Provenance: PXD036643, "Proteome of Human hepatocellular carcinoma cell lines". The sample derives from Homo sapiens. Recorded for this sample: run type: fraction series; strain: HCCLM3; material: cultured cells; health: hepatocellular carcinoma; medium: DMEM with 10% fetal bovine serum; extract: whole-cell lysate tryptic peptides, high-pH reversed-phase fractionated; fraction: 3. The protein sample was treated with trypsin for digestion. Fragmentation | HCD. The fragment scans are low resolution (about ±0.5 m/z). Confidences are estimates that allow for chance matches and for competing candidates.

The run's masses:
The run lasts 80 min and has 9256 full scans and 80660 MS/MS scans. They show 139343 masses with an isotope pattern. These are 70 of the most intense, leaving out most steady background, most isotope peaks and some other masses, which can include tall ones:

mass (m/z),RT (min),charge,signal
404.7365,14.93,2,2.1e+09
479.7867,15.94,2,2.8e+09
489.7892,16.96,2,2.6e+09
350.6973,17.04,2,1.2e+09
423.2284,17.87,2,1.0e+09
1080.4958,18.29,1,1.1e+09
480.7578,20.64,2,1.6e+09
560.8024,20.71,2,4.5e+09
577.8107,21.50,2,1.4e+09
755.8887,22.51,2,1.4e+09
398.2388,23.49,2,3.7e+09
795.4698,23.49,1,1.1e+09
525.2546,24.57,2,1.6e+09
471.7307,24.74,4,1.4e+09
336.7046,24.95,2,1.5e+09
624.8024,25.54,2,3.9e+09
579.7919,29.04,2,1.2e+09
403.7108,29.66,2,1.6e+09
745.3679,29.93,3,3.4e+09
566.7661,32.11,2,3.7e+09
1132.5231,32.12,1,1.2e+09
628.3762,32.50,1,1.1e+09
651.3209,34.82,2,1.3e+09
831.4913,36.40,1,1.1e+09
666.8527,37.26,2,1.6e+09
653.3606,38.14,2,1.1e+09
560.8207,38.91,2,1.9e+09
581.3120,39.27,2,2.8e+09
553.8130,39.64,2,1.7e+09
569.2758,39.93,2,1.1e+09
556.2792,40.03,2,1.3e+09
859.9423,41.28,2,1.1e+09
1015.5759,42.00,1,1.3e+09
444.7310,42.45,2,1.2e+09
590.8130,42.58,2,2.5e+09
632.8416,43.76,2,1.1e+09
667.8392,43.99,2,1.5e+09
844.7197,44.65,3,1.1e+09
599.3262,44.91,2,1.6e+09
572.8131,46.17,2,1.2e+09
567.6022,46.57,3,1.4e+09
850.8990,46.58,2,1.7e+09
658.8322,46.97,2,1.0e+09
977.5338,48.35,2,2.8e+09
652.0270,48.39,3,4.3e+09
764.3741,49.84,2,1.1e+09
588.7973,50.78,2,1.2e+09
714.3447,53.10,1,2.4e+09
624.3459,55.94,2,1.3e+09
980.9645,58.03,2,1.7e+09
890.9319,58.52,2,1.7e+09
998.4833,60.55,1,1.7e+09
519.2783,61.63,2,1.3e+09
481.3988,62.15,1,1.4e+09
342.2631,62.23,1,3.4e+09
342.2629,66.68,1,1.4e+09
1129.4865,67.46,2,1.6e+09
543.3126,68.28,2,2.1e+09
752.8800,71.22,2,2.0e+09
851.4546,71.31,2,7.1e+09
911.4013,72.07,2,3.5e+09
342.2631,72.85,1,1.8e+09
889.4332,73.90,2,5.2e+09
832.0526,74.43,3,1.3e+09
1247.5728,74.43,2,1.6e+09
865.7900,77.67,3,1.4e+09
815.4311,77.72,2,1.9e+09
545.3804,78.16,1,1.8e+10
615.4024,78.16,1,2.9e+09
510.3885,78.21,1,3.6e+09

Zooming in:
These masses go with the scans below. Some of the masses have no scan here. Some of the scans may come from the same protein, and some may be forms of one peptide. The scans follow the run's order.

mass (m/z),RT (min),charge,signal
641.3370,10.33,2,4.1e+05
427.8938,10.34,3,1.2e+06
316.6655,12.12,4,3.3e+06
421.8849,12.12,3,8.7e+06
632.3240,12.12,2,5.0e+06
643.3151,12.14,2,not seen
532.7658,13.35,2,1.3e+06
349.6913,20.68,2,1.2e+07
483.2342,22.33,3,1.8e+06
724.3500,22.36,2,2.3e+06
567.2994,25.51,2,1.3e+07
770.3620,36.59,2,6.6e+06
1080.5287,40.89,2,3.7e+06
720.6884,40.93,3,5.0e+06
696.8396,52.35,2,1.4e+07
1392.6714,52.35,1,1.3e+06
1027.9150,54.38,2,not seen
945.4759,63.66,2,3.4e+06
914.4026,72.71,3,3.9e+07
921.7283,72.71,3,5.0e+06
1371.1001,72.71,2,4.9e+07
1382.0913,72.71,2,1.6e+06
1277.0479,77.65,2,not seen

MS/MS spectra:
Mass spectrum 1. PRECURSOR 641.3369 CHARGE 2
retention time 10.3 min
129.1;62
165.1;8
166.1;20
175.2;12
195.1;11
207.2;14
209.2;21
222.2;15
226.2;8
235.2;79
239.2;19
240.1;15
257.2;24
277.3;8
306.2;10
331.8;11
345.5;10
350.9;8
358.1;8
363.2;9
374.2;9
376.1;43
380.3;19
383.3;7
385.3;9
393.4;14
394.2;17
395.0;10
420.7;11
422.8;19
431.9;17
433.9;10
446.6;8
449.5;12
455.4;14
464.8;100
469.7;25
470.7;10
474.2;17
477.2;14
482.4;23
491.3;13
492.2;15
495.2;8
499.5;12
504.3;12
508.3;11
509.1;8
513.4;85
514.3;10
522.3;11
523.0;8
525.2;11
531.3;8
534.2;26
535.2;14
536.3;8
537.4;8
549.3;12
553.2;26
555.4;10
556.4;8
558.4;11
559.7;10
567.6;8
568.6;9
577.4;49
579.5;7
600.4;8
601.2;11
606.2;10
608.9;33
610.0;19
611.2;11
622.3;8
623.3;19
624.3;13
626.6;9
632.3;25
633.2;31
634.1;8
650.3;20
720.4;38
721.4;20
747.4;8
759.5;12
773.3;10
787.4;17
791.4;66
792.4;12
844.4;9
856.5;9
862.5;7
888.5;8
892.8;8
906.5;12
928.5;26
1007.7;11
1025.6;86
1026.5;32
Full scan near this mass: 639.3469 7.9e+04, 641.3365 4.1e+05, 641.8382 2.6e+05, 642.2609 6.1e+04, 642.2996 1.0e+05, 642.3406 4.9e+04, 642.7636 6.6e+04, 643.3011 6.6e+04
Explained peaks:
376.1	y3+
477.2	y4+
534.2	y5+
633.2	y6+
720.4	y7+
791.4	y8+
928.5	y9+
464.8	y9++
1025.6	y10+
513.4	y10++
577.4	y11++
257.2	b2+
491.3	b4+
906.5	b9+
165.1	y1-NH3+
358.1	y3-H2O+
474.2	b4-NH3+
787.4	b8-H2O+
888.5	b9-H2O+
239.2	y2+ or b2-H2O+
634.1	y6+ iso1
721.4	y7+ iso1
792.4	y8+ iso1
1026.5	y10+ iso1
Best match: KKPHASVGTHGY
Posterior probability: 0.99

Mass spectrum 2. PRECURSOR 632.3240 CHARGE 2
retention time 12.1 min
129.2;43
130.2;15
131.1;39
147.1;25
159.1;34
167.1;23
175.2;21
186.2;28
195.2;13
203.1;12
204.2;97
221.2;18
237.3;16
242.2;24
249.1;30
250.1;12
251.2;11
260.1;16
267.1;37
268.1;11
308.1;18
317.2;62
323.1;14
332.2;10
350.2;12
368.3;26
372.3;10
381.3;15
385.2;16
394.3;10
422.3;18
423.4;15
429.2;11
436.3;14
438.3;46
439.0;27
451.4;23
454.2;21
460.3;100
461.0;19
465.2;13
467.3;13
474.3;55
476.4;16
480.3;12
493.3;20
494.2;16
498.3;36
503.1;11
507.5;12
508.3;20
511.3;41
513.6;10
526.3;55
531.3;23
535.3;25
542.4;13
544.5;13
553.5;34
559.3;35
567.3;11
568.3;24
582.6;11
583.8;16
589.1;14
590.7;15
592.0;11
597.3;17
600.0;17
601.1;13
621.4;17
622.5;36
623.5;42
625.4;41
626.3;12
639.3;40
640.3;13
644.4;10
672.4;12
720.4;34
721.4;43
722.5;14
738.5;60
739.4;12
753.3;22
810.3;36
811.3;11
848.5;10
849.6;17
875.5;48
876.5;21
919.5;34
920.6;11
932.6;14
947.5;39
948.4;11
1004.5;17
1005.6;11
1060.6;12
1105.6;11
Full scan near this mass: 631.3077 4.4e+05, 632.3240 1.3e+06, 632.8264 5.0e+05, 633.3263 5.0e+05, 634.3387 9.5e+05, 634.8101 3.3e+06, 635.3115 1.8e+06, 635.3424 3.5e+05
Explained peaks:
147.1	y1+
204.2	y2+
317.2	y3+
454.2	y4+
511.3	y5+
639.3	y6+
738.5	y7+
875.5	y8+
438.3	y8++
1004.5	y9+
1105.6	y10+
553.5	y10++
159.1	b2+
260.1	b3+
526.3	b5+
625.4	b6+
753.3	b7+
810.3	b8+
947.5	b9+
474.3	b9++
1060.6	b10+
559.3	b11++
186.2	y2-H2O+
436.3	y4-H2O+
493.3	y5-H2O+
242.2	b3-H2O+
131.1	a2+
498.3	a5+
623.5	p-H2O++
626.3	b6+ iso1
640.3	y6+ iso1
739.4	y7+ iso1
811.3	b8+ iso1
876.5	y8+ iso1
948.4	b9+ iso1
1005.6	y9+ iso1
Best match: SATEHVQGHLGK
Posterior probability: 0.99

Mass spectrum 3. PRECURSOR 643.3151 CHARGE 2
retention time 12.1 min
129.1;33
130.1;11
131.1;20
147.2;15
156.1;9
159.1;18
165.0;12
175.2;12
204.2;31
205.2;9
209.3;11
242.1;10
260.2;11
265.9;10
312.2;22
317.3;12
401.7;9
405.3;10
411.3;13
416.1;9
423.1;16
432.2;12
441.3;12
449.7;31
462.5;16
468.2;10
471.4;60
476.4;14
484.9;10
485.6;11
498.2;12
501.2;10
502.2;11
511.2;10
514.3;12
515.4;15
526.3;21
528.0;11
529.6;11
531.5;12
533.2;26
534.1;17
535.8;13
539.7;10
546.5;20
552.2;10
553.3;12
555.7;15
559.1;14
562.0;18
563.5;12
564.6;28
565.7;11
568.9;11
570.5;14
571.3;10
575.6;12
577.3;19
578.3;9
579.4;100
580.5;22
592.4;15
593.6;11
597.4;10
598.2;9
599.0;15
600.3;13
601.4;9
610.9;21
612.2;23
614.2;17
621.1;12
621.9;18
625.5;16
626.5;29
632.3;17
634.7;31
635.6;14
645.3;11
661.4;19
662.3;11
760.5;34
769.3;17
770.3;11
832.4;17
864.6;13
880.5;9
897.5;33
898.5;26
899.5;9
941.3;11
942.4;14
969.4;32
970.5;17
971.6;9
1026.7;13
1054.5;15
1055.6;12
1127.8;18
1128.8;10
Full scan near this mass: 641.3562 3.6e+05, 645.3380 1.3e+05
Explained peaks: nothing assigned
Best match: no confident match

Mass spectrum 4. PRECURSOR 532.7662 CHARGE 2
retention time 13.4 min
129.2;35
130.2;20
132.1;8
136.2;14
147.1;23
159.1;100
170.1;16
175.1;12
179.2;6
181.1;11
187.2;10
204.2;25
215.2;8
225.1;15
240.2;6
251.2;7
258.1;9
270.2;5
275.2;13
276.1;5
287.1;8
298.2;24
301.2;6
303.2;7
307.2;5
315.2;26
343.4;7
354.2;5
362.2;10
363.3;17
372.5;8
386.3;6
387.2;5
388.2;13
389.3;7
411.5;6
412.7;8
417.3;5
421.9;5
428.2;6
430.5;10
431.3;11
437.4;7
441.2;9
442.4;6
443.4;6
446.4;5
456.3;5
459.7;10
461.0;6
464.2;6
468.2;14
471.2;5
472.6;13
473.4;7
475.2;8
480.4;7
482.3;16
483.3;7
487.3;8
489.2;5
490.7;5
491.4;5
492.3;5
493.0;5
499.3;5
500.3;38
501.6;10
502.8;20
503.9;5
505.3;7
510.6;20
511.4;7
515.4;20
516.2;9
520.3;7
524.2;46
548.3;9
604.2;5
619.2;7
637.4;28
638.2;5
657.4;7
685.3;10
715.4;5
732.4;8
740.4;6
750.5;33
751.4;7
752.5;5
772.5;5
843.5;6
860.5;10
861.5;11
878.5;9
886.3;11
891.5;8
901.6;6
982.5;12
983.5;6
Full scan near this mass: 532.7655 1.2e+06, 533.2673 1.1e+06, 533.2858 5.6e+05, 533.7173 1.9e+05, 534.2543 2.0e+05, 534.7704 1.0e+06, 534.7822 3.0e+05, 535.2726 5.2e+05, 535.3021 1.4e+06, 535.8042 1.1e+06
Explained peaks:
147.1	y1+
363.3	y3+
500.3	y4+
637.4	y5+
750.5	y6+
878.5	y7+
315.2	b2+
129.2	y1-H2O+
482.3	y4-H2O+
732.4	y6-H2O+
860.5	y7-H2O+
861.5	y7-NH3+
298.2	b2-NH3+
548.3	b4-NH3+
685.3	b5-NH3+
772.5	b6-NH3+
287.1	a2+
524.2	p-H2O++
638.2	y5+ iso1
751.4	y6+ iso1
Best match: WQIHHSEK
Posterior probability: 0.99

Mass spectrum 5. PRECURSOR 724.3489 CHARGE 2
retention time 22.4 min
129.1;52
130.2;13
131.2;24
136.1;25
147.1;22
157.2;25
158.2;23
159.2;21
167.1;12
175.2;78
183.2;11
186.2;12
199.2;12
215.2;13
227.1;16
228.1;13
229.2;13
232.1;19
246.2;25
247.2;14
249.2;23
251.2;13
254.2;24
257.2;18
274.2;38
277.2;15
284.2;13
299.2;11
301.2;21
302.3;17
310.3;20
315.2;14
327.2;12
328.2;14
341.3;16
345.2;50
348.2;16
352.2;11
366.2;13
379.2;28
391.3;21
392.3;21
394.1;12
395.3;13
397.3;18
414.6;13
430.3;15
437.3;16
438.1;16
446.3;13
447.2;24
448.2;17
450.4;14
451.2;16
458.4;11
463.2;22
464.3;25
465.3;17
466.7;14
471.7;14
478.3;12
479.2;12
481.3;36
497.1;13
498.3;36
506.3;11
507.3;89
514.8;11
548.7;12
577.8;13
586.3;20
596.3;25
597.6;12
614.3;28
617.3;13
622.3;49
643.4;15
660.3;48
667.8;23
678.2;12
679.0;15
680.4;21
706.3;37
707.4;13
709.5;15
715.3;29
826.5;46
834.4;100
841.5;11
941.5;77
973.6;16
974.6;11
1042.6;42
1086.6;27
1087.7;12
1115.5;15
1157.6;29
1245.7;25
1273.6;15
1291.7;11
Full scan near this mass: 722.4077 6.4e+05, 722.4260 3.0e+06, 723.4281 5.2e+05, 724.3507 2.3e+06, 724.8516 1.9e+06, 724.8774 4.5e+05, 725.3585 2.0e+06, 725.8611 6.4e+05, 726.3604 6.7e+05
Explained peaks:
175.2	y1+
507.3	y5+
622.3	y6+
834.4	y8+
274.2	b2+
345.2	b3+
458.4	b4+
614.3	b5+
826.5	b7+
941.5	b8+
1115.5	b10+
1273.6	b12+
157.2	y1-H2O+
229.2	y2-NH3+
1086.6	y10-NH3+
1157.6	y11-NH3+
327.2	b3-H2O+
596.3	b5-H2O+
430.3	a4+
246.2	y2+ or a2+
715.3	p-H2O++
1087.7	y10-NH3+ iso1
Best match: LC(cam)ALRPDDSSSAR
Posterior probability: 0.99

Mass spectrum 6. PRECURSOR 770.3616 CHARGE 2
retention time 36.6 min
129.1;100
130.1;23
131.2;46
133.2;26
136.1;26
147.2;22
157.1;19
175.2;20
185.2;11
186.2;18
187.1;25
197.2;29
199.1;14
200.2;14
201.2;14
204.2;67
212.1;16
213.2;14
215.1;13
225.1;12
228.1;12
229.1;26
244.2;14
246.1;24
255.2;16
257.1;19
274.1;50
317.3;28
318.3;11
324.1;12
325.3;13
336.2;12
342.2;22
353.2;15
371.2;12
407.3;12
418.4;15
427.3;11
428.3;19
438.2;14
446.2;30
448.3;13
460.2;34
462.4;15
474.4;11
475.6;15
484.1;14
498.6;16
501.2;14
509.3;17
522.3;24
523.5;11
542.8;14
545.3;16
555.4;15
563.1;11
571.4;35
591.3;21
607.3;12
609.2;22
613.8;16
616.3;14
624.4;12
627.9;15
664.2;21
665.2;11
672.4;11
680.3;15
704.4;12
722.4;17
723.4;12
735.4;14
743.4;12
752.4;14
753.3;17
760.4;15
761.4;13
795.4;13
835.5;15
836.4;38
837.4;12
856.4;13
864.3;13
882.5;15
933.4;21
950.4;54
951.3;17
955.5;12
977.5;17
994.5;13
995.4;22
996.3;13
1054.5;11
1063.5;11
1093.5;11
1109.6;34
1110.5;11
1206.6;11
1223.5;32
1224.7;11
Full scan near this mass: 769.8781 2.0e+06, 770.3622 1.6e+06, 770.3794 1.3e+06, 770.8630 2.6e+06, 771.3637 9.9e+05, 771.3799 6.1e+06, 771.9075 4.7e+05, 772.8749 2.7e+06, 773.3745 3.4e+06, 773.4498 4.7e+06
Explained peaks:
133.2	y1+
204.2	y2+
317.3	y3+
545.3	y5+
274.1	b2+
371.2	b3+
609.2	b5+
680.3	b6+
795.4	b7+
882.5	b8+
995.4	b9+
1109.6	b10+
1223.5	b11+
186.2	y2-H2O+
187.1	y2-NH3+
353.2	b3-H2O+
591.3	b5-H2O+
864.3	b8-H2O+
977.5	b9-H2O+
1206.6	b11-NH3+
246.1	a2+
996.3	b9+ iso1
1110.5	b10+ iso1
1224.7	b11+ iso1
Best match: LC(cam)PTHADSLNNLAN
Posterior probability: 0.99

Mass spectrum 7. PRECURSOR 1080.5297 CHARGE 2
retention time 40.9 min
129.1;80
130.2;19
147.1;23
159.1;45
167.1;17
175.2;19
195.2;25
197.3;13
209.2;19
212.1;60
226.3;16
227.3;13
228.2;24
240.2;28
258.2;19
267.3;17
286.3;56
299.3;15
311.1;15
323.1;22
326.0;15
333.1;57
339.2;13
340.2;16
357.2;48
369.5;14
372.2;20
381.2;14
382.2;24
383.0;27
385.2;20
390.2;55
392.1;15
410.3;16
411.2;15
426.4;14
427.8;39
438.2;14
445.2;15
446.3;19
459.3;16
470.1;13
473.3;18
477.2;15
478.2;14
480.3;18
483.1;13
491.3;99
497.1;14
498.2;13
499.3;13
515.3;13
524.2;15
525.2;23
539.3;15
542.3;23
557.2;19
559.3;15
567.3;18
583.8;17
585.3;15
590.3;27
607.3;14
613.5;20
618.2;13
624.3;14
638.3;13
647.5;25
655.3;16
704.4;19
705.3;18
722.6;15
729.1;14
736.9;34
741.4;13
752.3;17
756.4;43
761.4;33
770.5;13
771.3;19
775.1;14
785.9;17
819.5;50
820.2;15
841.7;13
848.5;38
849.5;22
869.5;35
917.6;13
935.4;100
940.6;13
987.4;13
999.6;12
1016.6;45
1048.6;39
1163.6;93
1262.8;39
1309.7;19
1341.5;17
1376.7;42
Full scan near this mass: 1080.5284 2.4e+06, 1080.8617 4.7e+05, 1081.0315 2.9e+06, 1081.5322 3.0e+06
Explained peaks:
147.1	y1+
333.1	y2+
390.2	y3+
491.3	y4+
590.3	y5+
647.5	y6+
704.4	y7+
761.4	y8+
848.5	y9+
935.4	y10+
1048.6	y11+
1163.6	y12+
1262.8	y13+
1376.7	y14+
228.2	b2+
357.2	b3+
655.3	b6+
129.1	y1-H2O+
372.2	y3-H2O+
473.3	y4-H2O+
339.2	b3-H2O+
340.2	b3-NH3+
638.3	b6-NH3+
159.1	imm(W)
849.5	y9+ iso1
Best match: VKEPNSENVDISSGGGVTGWK
Posterior probability: 0.99

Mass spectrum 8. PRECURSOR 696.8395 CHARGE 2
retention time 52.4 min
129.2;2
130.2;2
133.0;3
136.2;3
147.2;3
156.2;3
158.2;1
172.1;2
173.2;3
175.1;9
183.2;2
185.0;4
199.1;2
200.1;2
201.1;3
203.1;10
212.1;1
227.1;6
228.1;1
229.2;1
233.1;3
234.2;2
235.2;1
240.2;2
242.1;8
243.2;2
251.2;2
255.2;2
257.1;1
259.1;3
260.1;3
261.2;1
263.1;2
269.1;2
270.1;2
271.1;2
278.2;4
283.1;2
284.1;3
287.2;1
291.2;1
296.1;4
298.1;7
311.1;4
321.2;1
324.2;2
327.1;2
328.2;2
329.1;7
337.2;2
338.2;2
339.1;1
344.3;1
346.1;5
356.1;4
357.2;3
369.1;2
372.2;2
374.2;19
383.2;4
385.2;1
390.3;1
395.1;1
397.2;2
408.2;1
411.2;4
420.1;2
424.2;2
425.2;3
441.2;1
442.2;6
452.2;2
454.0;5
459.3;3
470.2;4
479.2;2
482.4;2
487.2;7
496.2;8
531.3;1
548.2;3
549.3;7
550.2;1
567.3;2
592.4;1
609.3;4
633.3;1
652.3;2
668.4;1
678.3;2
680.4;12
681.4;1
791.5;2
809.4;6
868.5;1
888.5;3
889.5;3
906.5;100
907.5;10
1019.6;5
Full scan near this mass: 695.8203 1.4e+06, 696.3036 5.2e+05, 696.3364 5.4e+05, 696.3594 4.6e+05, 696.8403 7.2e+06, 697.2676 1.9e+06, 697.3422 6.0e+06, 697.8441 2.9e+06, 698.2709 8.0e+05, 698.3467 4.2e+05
Explained peaks:
338.2	y2+
425.2	y3+
496.2	y4+
609.3	y5+
680.4	y6+
809.4	y7+
906.5	y8+
1019.6	y9+
203.1	b2+
260.1	b3+
374.2	b4+
487.2	b5+
888.5	y8-H2O+
889.5	y8-NH3+
185.0	b2-H2O+
242.1	b3-H2O+
356.1	b4-H2O+
470.2	b5-NH3+
346.1	a4+
459.3	a5+
175.1	a2+ or y1+
136.2	imm(Y)
681.4	y6+ iso1
907.5	y8+ iso1
Best match: DSGNIPEAIASYR
Posterior probability: 0.99

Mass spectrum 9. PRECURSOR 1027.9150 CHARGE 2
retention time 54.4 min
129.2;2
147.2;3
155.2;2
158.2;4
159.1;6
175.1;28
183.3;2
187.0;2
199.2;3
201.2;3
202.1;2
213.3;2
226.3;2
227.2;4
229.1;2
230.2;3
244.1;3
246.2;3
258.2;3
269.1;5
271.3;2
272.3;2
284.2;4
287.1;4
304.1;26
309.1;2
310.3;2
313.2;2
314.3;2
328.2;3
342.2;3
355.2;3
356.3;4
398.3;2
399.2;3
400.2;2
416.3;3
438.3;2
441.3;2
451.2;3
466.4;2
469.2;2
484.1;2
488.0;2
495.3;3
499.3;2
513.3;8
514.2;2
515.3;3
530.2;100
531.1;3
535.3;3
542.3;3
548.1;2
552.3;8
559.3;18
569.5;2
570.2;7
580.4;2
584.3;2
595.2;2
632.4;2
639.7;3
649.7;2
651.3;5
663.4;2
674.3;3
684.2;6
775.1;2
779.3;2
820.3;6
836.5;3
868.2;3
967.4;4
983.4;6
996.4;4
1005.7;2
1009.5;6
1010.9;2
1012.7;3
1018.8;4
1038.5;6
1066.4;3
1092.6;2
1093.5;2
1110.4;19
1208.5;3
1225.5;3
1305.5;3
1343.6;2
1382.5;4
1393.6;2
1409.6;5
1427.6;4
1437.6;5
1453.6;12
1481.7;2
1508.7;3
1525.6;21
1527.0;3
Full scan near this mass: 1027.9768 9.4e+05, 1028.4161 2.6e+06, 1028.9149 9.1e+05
Explained peaks:
175.1	y1+
304.1	y2+
530.2	y4+
1343.6	y11+
1525.6	b12+
287.1	y2-NH3+
513.3	y4-NH3+
284.2	b2-NH3+
1393.6	b11-NH3+
684.2	a5+
868.2	a7+
1382.5	a11+
514.2	y4-NH3+ iso1
531.1	y4+ iso1
Best match: WNDNC(cam)PSWNTIDPEER with a sodium ion in place of a proton (+21.982 Da); the site is not settled
Posterior probability: 0.40

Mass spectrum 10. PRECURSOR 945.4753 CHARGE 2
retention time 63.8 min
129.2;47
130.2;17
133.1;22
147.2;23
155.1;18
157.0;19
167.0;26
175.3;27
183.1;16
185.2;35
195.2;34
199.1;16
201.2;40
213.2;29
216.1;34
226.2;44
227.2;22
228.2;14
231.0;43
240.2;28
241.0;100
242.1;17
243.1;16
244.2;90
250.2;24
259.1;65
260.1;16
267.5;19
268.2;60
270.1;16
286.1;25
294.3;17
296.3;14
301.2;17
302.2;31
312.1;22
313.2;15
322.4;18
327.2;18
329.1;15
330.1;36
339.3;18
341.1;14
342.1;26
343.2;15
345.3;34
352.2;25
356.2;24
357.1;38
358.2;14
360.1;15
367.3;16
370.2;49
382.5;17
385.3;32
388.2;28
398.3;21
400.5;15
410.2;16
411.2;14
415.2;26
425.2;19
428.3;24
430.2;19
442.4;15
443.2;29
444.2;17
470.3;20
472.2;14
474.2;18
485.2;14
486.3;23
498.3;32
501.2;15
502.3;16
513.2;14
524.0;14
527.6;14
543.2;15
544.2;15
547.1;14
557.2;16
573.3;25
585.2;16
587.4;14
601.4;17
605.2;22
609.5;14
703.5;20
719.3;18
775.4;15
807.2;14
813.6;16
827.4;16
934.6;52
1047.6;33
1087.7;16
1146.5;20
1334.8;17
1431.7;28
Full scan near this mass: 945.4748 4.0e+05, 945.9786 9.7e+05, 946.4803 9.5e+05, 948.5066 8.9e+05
Explained peaks:
147.2	y1+
244.2	y2+
345.3	y3+
719.3	y6+
934.6	y8+
1047.6	y9+
1146.5	y10+
1334.8	y12+
1431.7	y13+
259.1	b2+
388.2	b3+
129.2	y1-H2O+
226.2	y2-H2O+
327.2	y3-H2O+
474.2	y4-H2O+
587.4	y5-H2O+
241.0	b2-H2O+
370.2	b3-H2O+
231.0	a2+
360.1	a3+
Best match: EEEAPSTVLSQNLFTPK
Posterior probability: 0.99

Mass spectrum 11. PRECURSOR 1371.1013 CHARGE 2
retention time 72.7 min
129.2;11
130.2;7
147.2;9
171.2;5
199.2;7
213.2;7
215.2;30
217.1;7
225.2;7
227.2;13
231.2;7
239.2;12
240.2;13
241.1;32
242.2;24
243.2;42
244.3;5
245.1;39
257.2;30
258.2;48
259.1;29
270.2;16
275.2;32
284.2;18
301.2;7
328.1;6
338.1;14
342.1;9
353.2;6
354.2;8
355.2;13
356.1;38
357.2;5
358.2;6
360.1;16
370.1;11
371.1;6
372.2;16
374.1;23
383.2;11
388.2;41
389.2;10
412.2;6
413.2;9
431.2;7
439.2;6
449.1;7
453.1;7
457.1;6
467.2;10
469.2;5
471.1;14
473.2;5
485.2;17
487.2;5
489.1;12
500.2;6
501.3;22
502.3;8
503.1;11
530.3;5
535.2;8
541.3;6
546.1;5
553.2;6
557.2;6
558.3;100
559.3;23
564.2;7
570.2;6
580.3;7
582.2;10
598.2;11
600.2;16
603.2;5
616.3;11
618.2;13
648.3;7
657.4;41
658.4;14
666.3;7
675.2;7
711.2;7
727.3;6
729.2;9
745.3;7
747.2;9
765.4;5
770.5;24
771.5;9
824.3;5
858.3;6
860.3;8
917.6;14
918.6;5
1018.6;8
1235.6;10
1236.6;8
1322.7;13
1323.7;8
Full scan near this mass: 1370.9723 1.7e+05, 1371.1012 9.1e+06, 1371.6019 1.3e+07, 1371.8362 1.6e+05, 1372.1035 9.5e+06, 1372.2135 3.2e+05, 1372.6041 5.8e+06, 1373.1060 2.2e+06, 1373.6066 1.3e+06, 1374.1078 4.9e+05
Explained peaks:
147.2	y1+
275.2	y2+
388.2	y3+
558.3	y5+
657.4	y6+
770.5	y7+
917.6	y8+
1018.6	y9+
1235.6	y11+
1322.7	y12+
243.2	b2+
372.2	b3+
616.3	b5+
745.3	b6+
860.3	b7+
257.2	y2-H2O+
258.2	y2-NH3+
541.3	y5-NH3+
225.2	b2-H2O+
354.2	b3-H2O+
598.2	b5-H2O+
727.3	b6-H2O+
215.2	a2+
473.2	a4+
501.3	y4+ or b4+
389.2	y3+ iso1
559.3	y5+ iso1
658.4	y6+ iso1
771.5	y7+ iso1
918.6	y8+ iso1
1236.6	y11+ iso1
1323.7	y12+ iso1
Best match: LEEEDEDEEDGESGC(cam)TFLVGLIQK
Posterior probability: 0.99

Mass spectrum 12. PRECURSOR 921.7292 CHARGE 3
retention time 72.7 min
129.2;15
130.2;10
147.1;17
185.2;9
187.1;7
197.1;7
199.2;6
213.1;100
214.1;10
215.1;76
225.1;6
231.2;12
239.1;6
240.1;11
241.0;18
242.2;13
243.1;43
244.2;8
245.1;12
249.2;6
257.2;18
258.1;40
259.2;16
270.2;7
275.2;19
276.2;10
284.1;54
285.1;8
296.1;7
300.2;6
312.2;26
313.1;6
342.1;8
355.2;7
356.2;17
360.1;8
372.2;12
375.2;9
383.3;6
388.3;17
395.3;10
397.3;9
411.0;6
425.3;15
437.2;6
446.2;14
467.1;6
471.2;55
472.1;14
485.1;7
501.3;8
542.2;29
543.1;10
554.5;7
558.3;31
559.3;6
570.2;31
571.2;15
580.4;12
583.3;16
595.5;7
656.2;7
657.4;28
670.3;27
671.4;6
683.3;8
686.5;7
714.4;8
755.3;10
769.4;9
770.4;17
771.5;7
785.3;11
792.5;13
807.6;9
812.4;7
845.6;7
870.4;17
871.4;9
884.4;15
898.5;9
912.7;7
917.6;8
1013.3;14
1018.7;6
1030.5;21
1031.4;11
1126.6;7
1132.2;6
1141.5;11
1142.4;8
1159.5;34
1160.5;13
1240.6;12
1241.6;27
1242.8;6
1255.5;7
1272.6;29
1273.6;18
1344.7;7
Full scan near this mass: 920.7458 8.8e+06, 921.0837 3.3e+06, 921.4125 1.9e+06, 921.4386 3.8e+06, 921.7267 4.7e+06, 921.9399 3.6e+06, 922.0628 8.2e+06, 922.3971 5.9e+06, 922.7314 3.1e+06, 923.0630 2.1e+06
Against scan 11, this peptide measures about 21.98 Da heavier. Shared peaks include that scan's y1+, y2+, y3+, y5+, y6+, y7+, y8+ and y9+.
Explained peaks:
147.1	y1+
275.2	y2+
388.3	y3+
558.3	y5+
657.4	y6+
770.4	y7+
917.6	y8+
1018.7	y9+
812.4	y15++
243.1	b2+
372.2	b3+
1255.5	b10+
257.2	y2-H2O+
258.1	y2-NH3+
225.1	b2-H2O+
215.1	a2+
559.3	y5+ iso1
771.5	y7+ iso1
Best match: LEEEDEDEEDGESGC(cam)TFLVGLIQK with a sodium ion in place of a proton (+21.982 Da); the site is not settled
Posterior probability: 0.90

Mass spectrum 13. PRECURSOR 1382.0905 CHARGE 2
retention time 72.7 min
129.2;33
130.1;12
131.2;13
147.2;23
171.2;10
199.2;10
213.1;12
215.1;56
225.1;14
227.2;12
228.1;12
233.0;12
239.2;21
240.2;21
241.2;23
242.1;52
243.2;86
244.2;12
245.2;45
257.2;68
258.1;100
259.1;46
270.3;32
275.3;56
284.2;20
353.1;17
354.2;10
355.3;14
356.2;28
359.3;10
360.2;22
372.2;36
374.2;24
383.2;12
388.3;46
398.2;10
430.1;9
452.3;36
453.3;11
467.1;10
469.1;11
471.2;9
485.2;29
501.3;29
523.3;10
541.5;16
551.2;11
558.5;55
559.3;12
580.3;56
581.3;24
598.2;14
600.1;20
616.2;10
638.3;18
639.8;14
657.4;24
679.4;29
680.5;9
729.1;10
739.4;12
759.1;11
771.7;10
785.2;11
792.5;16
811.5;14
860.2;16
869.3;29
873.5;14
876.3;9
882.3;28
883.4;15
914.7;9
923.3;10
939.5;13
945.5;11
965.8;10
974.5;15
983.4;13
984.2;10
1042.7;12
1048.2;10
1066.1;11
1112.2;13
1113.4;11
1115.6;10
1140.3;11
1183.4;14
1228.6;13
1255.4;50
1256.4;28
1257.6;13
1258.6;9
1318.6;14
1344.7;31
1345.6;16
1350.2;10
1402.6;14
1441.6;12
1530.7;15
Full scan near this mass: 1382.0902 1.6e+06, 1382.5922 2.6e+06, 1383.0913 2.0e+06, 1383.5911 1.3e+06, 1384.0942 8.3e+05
Explained peaks: nothing assigned
Best match: unassigned

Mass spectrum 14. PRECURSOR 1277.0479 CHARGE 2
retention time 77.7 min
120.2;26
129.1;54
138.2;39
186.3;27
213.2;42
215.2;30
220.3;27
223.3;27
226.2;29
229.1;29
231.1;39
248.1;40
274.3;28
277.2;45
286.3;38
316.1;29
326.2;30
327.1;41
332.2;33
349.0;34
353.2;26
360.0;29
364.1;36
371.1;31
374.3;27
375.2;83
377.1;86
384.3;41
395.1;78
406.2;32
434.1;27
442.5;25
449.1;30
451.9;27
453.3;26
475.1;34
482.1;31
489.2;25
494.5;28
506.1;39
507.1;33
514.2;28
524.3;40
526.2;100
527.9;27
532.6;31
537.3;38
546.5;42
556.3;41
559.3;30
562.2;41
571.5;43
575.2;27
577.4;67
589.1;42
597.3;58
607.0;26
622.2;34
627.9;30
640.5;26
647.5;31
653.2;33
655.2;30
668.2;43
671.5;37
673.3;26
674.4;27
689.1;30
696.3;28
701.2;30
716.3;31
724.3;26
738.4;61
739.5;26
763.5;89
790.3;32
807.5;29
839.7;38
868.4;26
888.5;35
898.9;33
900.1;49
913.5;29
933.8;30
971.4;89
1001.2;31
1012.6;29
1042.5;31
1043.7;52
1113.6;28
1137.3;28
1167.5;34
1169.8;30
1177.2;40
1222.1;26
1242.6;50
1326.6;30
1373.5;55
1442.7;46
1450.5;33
Explained peaks:
375.2	y3+
577.4	y5+
763.5	y7+
971.4	y9+
1042.5	y10+
1113.6	y11+
1242.6	y12+
1373.5	y13+
248.1	b2+
395.1	b3+
524.3	b4+
653.2	b5+
129.1	y1-H2O+
559.3	y5-H2O+
377.1	b3-H2O+
506.1	b4-H2O+
220.3	a2+
120.2	imm(F)
Best match: C(cam)SFEETVDVLMEAAAHGESDPMK
Posterior probability: 0.99

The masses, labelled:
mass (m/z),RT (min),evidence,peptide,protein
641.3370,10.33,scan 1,KKPHASVGTHGY,GRK2 (or a close relative)
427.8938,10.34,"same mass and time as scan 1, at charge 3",KKPHASVGTHGY,GRK2 (or a close relative)
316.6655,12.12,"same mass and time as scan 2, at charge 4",SATEHVQGHLGK,GRK2
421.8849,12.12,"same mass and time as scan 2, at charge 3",SATEHVQGHLGK,GRK2
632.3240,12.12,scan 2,SATEHVQGHLGK,GRK2
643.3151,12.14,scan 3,not assigned,-
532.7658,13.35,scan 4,WQIHHSEK,MTCL1
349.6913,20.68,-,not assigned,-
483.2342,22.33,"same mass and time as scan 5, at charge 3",LC(cam)ALRPDDSSSAR,HEATR6
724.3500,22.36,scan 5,LC(cam)ALRPDDSSSAR,HEATR6
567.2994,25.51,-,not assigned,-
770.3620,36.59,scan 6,LC(cam)PTHADSLNNLAN,OGT
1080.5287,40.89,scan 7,VKEPNSENVDISSGGGVTGWK,RAB10
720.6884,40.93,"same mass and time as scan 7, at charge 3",VKEPNSENVDISSGGGVTGWK,RAB10
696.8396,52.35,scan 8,DSGNIPEAIASYR,OGT
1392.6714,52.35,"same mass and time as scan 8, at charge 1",DSGNIPEAIASYR,OGT
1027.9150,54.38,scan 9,"WNDNC(cam)PSWNTIDPEER and a sodium ion in place of a proton (+21.982 Da), position not fixed by the fragments (only a guess)","CAPN2, if the peptide is right"
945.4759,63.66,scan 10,EEEAPSTVLSQNLFTPK,RPN2
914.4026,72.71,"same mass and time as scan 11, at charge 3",LEEEDEDEEDGESGC(cam)TFLVGLIQK,CAPN2
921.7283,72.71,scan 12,LEEEDEDEEDGESGC(cam)TFLVGLIQK with a sodium ion in place of a proton (+21.982 Da) (unlocalised),CAPN2
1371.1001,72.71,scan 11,LEEEDEDEEDGESGC(cam)TFLVGLIQK,CAPN2
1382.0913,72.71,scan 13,not assigned,-
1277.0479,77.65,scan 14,C(cam)SFEETVDVLMEAAAHGESDPMK,POLR2A

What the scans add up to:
- Scans 1 and 2: 2 peptides of Beta-adrenergic receptor kinase 1 (GRK2, P25098). These scans cover residues 127-138 and 345-356 of its 689 residues. 1 of the peptides could also come from a close relative.
- Scans 6 and 8: 2 peptides of UDP-N-acetylglucosamine--peptide N-acetylglucosaminyltransferase 110 kDa subunit (OGT, O15294). These scans cover residues 322-335 and 441-453 of its 1046 residues.